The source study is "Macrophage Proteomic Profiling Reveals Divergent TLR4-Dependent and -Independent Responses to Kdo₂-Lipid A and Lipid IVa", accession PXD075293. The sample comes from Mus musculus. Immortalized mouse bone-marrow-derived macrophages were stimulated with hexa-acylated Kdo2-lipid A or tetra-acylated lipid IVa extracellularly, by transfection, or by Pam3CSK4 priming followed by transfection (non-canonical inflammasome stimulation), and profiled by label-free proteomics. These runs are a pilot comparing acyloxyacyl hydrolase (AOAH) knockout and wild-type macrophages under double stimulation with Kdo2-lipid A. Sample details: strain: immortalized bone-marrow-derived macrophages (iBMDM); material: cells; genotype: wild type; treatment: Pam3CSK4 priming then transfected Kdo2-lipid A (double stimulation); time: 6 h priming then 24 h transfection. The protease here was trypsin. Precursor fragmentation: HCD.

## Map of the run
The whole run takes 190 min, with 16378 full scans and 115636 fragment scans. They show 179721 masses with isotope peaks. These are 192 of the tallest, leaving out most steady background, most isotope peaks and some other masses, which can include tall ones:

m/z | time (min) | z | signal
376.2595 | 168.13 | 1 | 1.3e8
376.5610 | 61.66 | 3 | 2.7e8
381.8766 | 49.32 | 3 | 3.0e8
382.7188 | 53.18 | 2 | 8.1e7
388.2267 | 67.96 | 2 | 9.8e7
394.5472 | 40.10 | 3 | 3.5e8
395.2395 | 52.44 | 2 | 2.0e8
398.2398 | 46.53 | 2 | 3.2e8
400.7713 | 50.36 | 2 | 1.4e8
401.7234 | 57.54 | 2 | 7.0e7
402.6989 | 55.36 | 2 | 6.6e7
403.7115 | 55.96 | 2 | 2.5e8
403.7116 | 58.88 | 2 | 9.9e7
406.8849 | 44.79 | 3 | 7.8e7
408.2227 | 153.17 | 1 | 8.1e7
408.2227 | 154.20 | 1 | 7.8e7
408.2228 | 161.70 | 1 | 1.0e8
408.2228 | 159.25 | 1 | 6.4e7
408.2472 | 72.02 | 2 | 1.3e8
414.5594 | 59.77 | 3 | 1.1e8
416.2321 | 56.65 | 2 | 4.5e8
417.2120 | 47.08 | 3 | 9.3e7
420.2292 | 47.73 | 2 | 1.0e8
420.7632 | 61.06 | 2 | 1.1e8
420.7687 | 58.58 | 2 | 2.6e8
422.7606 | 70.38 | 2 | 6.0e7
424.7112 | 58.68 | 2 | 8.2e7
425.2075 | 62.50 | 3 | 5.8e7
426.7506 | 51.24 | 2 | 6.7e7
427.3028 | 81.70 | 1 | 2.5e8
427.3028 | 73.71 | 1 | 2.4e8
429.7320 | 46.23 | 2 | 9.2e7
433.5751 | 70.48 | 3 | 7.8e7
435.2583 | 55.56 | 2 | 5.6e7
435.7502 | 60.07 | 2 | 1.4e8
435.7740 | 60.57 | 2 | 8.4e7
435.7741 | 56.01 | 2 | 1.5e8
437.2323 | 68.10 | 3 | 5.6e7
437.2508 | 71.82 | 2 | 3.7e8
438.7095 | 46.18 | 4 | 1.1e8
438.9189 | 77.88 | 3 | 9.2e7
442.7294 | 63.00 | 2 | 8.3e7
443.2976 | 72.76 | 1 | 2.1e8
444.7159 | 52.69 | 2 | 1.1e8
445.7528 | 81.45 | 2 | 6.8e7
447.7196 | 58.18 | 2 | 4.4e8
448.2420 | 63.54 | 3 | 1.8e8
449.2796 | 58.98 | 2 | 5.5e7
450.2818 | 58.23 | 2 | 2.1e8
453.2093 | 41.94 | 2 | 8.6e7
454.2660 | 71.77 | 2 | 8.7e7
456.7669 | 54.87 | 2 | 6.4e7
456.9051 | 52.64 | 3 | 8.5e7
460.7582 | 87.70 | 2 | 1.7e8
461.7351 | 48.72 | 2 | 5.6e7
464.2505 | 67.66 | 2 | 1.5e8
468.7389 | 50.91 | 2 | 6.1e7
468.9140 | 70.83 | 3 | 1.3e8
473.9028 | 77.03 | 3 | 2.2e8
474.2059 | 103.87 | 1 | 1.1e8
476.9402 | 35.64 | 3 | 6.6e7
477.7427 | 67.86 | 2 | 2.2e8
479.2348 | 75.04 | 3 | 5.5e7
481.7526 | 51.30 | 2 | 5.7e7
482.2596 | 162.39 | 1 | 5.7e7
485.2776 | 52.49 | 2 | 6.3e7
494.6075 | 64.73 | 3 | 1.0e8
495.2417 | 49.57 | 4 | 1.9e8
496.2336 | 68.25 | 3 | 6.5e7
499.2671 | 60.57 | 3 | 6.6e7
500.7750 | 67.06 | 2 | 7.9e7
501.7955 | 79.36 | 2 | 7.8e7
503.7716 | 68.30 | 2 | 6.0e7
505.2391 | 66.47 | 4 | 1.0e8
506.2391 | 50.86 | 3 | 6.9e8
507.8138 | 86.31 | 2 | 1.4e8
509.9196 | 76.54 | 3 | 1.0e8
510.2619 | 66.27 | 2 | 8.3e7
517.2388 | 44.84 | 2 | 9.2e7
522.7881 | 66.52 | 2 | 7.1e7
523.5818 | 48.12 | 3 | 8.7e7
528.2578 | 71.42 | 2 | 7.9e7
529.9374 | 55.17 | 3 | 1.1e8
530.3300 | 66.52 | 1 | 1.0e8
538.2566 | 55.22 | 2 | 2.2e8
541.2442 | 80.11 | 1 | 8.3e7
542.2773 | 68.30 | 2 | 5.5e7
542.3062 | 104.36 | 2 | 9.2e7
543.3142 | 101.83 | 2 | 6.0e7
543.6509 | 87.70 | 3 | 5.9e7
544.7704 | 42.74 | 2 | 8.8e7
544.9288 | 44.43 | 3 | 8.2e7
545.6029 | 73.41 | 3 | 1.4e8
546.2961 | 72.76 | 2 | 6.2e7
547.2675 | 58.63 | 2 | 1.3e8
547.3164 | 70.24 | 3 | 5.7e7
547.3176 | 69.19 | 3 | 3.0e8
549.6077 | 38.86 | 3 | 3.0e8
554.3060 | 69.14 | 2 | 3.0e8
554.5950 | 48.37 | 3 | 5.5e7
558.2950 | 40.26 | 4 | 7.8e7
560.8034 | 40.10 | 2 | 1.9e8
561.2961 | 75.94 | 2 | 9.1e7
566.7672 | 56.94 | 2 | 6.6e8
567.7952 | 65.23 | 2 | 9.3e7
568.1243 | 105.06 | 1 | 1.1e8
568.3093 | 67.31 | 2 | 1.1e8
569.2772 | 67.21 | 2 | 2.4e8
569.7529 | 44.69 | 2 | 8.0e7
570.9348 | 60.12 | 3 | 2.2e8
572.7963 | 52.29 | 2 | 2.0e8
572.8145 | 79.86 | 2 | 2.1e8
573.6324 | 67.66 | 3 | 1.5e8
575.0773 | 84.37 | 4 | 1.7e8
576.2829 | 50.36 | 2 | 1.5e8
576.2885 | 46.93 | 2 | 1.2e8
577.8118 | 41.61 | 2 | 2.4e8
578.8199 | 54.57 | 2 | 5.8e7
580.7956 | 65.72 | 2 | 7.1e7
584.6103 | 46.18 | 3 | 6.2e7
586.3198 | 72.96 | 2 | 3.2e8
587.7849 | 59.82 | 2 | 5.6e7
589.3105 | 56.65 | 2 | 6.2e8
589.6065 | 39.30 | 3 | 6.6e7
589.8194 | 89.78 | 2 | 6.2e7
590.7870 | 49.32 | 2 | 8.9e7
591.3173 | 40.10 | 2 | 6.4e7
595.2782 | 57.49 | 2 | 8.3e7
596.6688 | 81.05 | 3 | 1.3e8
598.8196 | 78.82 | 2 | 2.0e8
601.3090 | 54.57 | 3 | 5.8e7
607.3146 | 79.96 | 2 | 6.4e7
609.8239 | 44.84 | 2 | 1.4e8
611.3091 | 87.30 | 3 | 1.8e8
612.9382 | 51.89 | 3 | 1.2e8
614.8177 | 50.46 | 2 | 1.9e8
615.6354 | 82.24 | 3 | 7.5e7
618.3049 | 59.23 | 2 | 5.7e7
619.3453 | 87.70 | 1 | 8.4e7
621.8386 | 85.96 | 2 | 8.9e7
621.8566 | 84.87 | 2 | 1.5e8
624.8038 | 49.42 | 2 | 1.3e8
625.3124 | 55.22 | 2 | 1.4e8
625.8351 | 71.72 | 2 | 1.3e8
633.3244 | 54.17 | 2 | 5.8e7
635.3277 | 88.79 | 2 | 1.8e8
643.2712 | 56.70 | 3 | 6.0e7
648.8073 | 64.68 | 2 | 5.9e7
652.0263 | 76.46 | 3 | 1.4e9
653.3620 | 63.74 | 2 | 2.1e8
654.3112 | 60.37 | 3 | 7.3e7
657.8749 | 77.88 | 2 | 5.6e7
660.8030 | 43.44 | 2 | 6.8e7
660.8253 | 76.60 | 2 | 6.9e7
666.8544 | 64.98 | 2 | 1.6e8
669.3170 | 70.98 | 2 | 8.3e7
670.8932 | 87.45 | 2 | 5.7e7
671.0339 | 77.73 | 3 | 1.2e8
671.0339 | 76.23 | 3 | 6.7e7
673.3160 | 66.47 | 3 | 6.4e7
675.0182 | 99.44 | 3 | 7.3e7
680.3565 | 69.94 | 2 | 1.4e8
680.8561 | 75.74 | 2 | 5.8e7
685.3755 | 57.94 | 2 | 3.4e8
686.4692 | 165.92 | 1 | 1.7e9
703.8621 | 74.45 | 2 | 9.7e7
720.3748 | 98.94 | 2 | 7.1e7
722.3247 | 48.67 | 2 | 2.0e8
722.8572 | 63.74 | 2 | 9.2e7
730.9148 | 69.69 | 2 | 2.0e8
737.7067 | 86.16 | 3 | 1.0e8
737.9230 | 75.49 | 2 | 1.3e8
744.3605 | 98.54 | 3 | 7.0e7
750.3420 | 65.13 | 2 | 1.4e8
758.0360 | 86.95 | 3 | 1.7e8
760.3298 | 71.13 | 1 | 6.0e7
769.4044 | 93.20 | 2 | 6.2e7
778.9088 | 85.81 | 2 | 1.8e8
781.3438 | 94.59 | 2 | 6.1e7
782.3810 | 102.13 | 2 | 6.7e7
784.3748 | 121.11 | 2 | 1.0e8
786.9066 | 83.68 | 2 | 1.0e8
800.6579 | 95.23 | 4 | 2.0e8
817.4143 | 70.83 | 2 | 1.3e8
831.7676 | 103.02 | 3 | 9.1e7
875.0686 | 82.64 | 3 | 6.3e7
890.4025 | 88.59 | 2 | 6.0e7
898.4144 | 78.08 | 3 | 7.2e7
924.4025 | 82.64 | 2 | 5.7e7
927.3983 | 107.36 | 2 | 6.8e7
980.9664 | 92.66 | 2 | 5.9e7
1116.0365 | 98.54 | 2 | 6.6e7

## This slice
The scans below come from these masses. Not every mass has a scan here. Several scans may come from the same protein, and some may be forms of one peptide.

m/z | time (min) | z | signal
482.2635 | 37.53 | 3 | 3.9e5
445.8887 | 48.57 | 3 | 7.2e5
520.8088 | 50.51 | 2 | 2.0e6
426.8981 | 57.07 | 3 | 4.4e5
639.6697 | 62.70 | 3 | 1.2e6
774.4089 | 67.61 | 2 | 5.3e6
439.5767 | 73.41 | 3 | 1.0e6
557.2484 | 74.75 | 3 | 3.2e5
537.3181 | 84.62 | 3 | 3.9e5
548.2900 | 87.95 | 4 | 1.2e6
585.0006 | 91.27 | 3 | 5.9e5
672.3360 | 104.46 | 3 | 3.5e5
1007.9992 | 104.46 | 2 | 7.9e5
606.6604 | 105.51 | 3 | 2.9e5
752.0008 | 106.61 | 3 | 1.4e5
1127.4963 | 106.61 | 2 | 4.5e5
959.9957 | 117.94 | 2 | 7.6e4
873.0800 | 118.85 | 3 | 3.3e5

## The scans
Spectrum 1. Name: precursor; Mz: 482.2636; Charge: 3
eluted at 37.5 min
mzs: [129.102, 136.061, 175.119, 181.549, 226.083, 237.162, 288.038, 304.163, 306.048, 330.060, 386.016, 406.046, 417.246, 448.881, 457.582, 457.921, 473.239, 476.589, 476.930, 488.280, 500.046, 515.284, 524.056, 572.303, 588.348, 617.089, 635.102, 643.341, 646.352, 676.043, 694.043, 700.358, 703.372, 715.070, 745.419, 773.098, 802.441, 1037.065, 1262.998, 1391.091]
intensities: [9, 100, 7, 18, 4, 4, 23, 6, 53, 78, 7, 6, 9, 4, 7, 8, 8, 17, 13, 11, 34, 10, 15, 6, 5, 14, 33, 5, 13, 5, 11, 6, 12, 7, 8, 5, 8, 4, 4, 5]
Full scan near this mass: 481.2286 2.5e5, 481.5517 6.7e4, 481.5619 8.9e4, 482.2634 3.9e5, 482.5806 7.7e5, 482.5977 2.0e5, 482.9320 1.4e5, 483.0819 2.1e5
Matches: {"KGTEVQVDDIK[Carbamidomethyl]R": 0.25, "KGTEVQVDD[Carbamidomethyl]IKR": 0.05}
Too few site-determining ions to place the modification firmly.
What each peak is for the first candidate: y1 = 175.119; y3^2 = 237.162; precursor-17^3 = 476.589; b5 = 515.284; y4 = 588.348; b6 = 643.341; y5 = 703.372; y6 = 802.441

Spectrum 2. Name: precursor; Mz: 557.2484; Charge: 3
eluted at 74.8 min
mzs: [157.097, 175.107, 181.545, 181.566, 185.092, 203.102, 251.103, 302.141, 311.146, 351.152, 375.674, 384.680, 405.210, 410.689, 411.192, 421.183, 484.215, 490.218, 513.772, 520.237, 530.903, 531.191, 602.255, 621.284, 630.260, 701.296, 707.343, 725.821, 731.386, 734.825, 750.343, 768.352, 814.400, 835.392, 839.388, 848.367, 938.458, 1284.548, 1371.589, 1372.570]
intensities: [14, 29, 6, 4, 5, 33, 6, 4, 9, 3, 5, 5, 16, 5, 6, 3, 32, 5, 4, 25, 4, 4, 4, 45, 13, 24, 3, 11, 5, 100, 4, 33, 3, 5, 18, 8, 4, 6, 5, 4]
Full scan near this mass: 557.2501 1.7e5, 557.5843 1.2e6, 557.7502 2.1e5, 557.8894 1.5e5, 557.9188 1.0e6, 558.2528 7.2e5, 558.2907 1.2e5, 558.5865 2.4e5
Matches: none found

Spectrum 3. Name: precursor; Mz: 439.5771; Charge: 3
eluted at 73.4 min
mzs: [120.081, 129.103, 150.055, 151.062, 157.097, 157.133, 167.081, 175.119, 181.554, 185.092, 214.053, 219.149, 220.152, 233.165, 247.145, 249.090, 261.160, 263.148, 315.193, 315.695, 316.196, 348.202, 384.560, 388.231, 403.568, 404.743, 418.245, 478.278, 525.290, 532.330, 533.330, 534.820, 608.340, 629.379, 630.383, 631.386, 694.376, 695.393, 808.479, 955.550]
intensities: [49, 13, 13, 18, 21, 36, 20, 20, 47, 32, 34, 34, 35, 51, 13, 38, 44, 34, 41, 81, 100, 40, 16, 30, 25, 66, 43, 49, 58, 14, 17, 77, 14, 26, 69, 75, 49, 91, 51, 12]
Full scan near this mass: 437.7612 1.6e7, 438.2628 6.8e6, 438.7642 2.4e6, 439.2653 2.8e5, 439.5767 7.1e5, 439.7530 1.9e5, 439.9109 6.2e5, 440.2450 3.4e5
Matches: {"TM[Oxidation]LFLGLHNVR": 0.99}
What each peak is: immonium F = 120.081; y1 = 175.119; b2-64 = 185.092; b2 = 249.090; y4^2 = 263.148; y6^2 = 348.202; y3 = 388.231; y7^2 = 404.743; precursor-64^3 = 418.245; y8^2 = 478.278; y4 = 525.290; y9^2 = 534.820; y10^2 = 608.340; y6 = 695.393; y7 = 808.479; y8 = 955.550

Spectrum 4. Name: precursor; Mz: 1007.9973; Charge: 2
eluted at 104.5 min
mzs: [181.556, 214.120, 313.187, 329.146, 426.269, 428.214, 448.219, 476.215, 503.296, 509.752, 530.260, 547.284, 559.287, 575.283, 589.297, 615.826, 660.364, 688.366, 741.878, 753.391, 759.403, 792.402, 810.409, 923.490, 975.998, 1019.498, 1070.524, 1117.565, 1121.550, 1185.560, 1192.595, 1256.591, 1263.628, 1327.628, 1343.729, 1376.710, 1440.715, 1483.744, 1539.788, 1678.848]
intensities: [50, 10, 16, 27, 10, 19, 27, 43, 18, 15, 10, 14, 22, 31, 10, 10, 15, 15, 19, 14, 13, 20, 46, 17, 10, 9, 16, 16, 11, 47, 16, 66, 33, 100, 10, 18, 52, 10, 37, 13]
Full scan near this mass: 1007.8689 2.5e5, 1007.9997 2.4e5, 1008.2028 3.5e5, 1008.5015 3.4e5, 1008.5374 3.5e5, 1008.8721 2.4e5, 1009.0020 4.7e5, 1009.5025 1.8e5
Matches: {"FDGGVVIAADM[Oxidation]LGSYGSLAR": 0.99}
What each peak is: int GGV = 214.120; int GGVV = 313.187; int DGGV = 329.146; a5 = 448.219; b5 = 476.215; y5 = 503.296; a6 = 547.284; b6 = 575.283; b7 = 688.366; y7 = 753.391; b8 = 759.403; y8-18 = 792.402; y8 = 810.409; y9 = 923.490; precursor-64^2 = 975.998; y10 = 1070.524; y11 = 1185.560; y12-64 = 1192.595; y12 = 1256.591; y13-64 = 1263.628; y13 = 1327.628; y14-64 = 1376.710; y14 = 1440.715; y15 = 1539.788; y17-17 = 1678.848

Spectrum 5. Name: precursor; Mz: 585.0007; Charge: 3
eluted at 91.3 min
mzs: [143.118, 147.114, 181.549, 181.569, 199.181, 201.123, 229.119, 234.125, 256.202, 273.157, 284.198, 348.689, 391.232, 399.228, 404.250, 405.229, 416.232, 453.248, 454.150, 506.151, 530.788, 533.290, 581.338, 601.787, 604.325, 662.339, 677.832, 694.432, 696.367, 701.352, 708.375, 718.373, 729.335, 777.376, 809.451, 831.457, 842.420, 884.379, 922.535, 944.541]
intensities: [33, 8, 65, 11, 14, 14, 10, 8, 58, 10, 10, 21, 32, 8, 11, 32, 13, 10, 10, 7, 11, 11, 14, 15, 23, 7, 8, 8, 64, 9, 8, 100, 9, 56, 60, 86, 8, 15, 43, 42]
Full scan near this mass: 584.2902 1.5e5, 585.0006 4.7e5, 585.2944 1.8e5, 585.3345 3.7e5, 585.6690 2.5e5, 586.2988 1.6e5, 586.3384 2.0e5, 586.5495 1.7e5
Matches: {"DLKPQNLLINAEGSIK": 0.99}
What each peak is: y1 = 147.114; a2 = 201.123; b2 = 229.119; b6^2 = 348.689; y4 = 404.250; b7^2 = 405.229; y8^2 = 416.232; int PQNL = 453.248; y5 = 533.290; y6 = 604.325; b6 = 696.367; y7-17 = 701.352; y7 = 718.373; b7 = 809.451; y8 = 831.457; b8 = 922.535; y9 = 944.541

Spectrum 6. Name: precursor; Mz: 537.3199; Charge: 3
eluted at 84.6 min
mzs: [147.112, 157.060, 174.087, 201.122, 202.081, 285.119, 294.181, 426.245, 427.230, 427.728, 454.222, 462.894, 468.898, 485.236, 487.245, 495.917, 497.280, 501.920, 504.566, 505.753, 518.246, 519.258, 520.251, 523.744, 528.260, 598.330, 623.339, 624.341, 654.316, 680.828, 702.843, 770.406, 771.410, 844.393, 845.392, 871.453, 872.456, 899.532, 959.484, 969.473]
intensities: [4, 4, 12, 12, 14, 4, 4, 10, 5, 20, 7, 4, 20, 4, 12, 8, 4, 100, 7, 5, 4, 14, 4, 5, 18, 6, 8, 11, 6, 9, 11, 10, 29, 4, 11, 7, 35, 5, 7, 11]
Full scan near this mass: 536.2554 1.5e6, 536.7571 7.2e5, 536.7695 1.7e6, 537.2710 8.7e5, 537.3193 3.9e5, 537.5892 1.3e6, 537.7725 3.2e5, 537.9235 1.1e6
Matches: {"KPVVSFIAGITAPPGR": 0.65}
What each peak is: y4 = 426.245; y5 = 497.280; y6 = 598.330; b9 = 899.532

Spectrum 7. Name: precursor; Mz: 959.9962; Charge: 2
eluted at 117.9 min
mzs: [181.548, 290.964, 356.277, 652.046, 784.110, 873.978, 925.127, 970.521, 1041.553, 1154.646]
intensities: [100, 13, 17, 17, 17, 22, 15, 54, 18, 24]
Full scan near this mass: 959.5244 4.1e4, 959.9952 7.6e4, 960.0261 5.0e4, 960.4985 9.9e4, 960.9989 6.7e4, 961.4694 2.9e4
Matches: {"EM[Oxidation]IFEVLAPLAENDAIK": 0.60}
What each peak is: y9 = 970.521; y10 = 1041.553; y11 = 1154.646

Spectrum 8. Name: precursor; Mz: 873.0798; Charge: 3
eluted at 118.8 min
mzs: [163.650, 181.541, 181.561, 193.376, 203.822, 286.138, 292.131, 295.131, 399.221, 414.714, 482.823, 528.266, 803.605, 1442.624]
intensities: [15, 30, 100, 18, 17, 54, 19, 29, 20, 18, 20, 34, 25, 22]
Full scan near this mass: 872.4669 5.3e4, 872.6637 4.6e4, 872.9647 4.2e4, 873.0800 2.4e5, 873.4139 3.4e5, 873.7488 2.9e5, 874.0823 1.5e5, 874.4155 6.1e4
Matches: {"GVEIEGPLSAQTNWDIAHM[Oxidation]ISGFE": 0.60}
What each peak is: b3 = 286.138; int SGF = 292.131; y2 = 295.131; b4 = 399.221; b5 = 528.266

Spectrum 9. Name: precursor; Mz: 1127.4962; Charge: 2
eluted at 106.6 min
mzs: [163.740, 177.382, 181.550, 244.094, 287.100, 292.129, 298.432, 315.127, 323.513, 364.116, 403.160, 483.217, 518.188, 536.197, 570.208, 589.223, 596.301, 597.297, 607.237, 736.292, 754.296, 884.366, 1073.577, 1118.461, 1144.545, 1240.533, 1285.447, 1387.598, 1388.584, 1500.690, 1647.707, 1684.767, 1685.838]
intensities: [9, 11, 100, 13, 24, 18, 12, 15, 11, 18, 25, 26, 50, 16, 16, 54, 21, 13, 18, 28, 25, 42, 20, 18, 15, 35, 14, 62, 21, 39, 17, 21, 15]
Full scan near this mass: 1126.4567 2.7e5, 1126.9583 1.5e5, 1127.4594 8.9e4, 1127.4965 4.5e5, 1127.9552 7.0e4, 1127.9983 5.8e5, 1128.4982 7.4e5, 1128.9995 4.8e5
Matches: {"EYQDAFLFNELKGETM[Oxidation]DTS": 0.90}
What each peak is: int QD = 244.094; int YQ = 292.129; int QDA = 315.127; int TM[Oxidation]D = 364.116; b3-18 = 403.160; b4-18 = 518.188; b4 = 536.197; y5 = 570.208; b5-18 = 589.223; b5 = 607.237; b6-18 = 736.292; b6 = 754.296; y8 = 884.366; y11 = 1240.533; y12 = 1387.598; y13 = 1500.690; b14 = 1684.767

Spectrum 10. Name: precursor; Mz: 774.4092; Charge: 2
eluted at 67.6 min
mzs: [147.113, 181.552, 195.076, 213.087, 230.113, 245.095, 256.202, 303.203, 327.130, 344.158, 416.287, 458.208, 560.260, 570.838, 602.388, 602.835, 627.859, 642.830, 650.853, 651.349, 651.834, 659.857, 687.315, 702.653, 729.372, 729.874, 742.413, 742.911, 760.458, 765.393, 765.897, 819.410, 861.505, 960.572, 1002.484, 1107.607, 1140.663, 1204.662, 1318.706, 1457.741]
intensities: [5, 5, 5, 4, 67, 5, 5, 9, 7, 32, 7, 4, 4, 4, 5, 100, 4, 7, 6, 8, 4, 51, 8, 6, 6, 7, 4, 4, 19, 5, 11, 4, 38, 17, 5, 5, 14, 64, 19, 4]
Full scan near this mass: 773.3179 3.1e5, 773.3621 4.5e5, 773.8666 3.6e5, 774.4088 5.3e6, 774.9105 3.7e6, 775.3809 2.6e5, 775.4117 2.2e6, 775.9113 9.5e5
Matches: {"TQNPM[Oxidation]VTGTSVLGVK": 0.99}
What each peak is: y1 = 147.113; b2-17 = 213.087; b2 = 230.113; int PM[Oxidation] = 245.095; y3 = 303.203; b3-17 = 327.130; b3 = 344.158; y4 = 416.287; int NPM[Oxidation]V = 458.208; y12-64^2 = 570.838; y6 = 602.388; y12^2 = 602.835; y13-64^2 = 627.859; y13-18^2 = 650.853; y13-17^2 = 651.349; y13^2 = 659.857; b6 = 687.315; precursor-64^2 = 742.413; precursor-64^2 M+1 = 742.911; y8 = 760.458; precursor-17^2 = 765.897; y9 = 861.505; y10 = 960.572; y11 = 1107.607; y12-64 = 1140.663; y12 = 1204.662; y13 = 1318.706

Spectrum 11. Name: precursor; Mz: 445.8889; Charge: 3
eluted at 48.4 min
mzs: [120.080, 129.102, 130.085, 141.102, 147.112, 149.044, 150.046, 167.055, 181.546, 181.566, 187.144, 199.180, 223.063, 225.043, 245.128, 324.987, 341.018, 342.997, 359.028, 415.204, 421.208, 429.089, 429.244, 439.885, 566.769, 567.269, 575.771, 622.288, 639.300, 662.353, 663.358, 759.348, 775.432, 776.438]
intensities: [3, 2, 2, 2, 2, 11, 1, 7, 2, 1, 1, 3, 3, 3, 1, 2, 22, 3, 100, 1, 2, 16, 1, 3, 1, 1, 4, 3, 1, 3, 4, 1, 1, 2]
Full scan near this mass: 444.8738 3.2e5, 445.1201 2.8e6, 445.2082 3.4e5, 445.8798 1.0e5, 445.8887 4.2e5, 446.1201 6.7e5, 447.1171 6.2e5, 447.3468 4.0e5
Matches: no peptide assigned

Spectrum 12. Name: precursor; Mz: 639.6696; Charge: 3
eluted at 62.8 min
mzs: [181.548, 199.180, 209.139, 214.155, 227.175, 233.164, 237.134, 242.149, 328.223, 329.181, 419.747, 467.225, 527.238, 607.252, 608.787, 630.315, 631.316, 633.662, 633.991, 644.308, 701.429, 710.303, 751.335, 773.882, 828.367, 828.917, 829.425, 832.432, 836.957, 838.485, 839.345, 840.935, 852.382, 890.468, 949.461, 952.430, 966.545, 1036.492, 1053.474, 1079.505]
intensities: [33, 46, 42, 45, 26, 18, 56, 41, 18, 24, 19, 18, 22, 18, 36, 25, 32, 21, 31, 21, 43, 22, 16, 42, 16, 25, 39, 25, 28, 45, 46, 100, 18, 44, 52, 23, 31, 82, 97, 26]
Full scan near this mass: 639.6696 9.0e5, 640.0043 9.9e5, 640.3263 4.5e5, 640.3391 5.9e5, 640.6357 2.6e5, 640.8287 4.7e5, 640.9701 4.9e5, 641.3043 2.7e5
Matches: {"HVEDGNVTVQHAALSALR": 0.90}
What each peak is: a2 = 209.139; b2 = 237.134; int TVQ = 329.181; y8^2 = 419.747; b9-18^2 = 467.225; b11^2 = 608.787; precursor-18^3 = 633.662; precursor-17^3 = 633.991; b12^2 = 644.308; y7 = 701.429; b7 = 751.335; y8 = 838.485; y16^2 = 840.935; b8 = 852.382; y17^2 = 890.468; y9 = 966.545; b10 = 1079.505

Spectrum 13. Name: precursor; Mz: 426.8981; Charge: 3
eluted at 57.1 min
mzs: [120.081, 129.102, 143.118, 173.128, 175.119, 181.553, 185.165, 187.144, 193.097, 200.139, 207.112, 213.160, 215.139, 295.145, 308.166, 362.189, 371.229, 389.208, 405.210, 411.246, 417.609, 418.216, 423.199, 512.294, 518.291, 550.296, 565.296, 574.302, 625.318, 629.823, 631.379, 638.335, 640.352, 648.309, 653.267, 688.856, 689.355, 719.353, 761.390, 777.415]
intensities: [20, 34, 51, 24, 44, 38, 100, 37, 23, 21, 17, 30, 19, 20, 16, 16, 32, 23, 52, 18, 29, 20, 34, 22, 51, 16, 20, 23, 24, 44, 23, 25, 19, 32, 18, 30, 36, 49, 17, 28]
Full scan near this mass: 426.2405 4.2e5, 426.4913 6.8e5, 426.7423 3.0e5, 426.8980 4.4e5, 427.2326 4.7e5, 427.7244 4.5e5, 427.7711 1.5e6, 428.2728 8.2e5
Matches: {"IH[Carbamidomethyl]DPQLLTER": 0.50, "[Carbamidomethyl]-IHDPQLLTER": 0.20}
Too few site-determining ions to place the modification firmly.
What each peak is for the first candidate: y1 = 175.119; b2 = 308.166; y3 = 405.210; b3 = 423.199; y4 = 518.291; y9-18^2 = 574.302; y5 = 631.379; b5 = 648.309; b6 = 761.390

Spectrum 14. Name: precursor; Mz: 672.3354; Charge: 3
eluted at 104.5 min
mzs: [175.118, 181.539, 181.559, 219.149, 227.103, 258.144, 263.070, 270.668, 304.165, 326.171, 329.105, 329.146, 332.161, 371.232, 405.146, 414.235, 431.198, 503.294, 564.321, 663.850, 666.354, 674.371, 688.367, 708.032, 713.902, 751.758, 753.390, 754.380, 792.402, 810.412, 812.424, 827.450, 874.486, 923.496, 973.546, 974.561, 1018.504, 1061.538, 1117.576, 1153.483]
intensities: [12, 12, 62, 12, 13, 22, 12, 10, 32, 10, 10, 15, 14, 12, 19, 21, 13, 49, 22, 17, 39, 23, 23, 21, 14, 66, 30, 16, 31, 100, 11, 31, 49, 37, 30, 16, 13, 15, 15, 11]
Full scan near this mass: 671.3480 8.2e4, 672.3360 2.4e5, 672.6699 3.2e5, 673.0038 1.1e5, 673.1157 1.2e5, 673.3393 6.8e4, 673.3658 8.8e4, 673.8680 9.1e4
Same neutral mass as scan 4, in a different charge state and at about the same time. The peaks in common include scan 4's b7, y5, y7, y8 and y9.
Matches: {"FDGGVVIAADM[Oxidation]LGSYGSLAR": 0.90}
What each peak is: y1 = 175.118; int LGS = 258.144; int DGGV = 329.146; int AADM[Oxidation] = 405.146; y5 = 503.294; y6 = 666.354; b7 = 688.367; y7 = 753.390; y8-18 = 792.402; y8 = 810.412; b9-18 = 812.424; y9 = 923.496

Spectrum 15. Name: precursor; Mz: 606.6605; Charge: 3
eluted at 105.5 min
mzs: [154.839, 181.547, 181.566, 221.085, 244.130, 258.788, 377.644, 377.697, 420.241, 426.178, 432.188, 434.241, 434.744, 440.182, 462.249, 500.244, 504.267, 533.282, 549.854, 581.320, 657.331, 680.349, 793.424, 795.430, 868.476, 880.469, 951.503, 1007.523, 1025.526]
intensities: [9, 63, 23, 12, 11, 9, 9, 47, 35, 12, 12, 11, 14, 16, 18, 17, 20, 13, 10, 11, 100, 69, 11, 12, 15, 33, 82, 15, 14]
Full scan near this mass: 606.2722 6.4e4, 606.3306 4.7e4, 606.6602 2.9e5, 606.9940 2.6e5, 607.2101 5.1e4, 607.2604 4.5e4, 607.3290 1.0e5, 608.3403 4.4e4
Matches: {"RPTSTNPIASIFAWTR": 0.99}
What each peak is: b7^2 = 377.697; b8^2 = 434.241; y3 = 462.249; b10-18^2 = 504.267; y4 = 533.282; y10^2 = 581.320; b6 = 657.331; y5 = 680.349; y6 = 793.424; y7 = 880.469; y8 = 951.503; b10-18 = 1007.523; b10 = 1025.526

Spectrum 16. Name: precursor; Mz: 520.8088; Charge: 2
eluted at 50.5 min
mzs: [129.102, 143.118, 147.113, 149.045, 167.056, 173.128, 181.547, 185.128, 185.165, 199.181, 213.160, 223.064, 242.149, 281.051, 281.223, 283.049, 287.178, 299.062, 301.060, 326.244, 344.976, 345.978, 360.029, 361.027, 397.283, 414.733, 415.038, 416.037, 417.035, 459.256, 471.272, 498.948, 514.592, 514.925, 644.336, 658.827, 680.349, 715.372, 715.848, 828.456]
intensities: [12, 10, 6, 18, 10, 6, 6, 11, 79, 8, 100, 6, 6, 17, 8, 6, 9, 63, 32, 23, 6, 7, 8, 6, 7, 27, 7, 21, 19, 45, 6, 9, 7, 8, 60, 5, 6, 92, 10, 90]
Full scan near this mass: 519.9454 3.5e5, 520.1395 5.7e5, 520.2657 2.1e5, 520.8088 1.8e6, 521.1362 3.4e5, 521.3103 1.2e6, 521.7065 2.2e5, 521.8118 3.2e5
Matches: {"VLIAGQPGTGK": 0.99}
What each peak is: y1-18 = 129.102; y1 = 147.113; int IA = 185.128; a2 = 185.165; b2 = 213.160; int IAG = 242.149; b3 = 326.244; b4 = 397.283; y9^2 = 414.733; y5 = 459.256; y10^2 = 471.272; y7 = 644.336; y8 = 715.372; y9 = 828.456

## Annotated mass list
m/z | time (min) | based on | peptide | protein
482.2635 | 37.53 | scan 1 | KGTEVQVDDIK[Carbamidomethyl]R (only a guess) | Ruvbl2, if the peptide is right
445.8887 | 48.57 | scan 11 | unlabelled | -
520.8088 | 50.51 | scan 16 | VLIAGQPGTGK | Ruvbl2
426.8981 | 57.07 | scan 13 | IH[Carbamidomethyl]DPQLLTER (uncertain) | Dars1, if the peptide is right
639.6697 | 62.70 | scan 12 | HVEDGNVTVQHAALSALR | Rap1gds1
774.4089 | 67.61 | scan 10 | TQNPM[Oxidation]VTGTSVLGVK | Psmb4
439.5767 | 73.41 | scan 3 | TM[Oxidation]LFLGLHNVR | Dars1
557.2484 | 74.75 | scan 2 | unlabelled | -
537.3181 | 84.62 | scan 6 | KPVVSFIAGITAPPGR (uncertain) | Suclg1, if the peptide is right
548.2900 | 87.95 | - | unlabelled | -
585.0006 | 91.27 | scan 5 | DLKPQNLLINAEGSIK | Cdk2
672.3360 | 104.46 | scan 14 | FDGGVVIAADM[Oxidation]LGSYGSLAR | Psmb4
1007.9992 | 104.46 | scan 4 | FDGGVVIAADM[Oxidation]LGSYGSLAR | Psmb4
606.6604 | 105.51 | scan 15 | RPTSTNPIASIFAWTR | Idh2
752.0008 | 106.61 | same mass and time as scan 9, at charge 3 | EYQDAFLFNELKGETM[Oxidation]DTS | Ruvbl2
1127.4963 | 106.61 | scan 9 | EYQDAFLFNELKGETM[Oxidation]DTS | Ruvbl2
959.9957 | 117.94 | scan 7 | EM[Oxidation]IFEVLAPLAENDAIK (uncertain) | Rap1gds1, if the peptide is right
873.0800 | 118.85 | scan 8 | GVEIEGPLSAQTNWDIAHM[Oxidation]ISGFE (uncertain) | Psmb4, if the peptide is right

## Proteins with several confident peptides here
- Scans 4, 10 and 14: 2 peptides of Proteasome subunit beta type-4 (Psmb4, P99026). These scans cover residues 46-80 of its 264 residues. Scan 8 may belong here too.
- Scans 9 and 16: 2 peptides of RuvB-like 2 (Ruvbl2, Q9WTM5). These scans cover residues 73-83 and 445-463 of its 463 residues. Scan 1 may belong here too.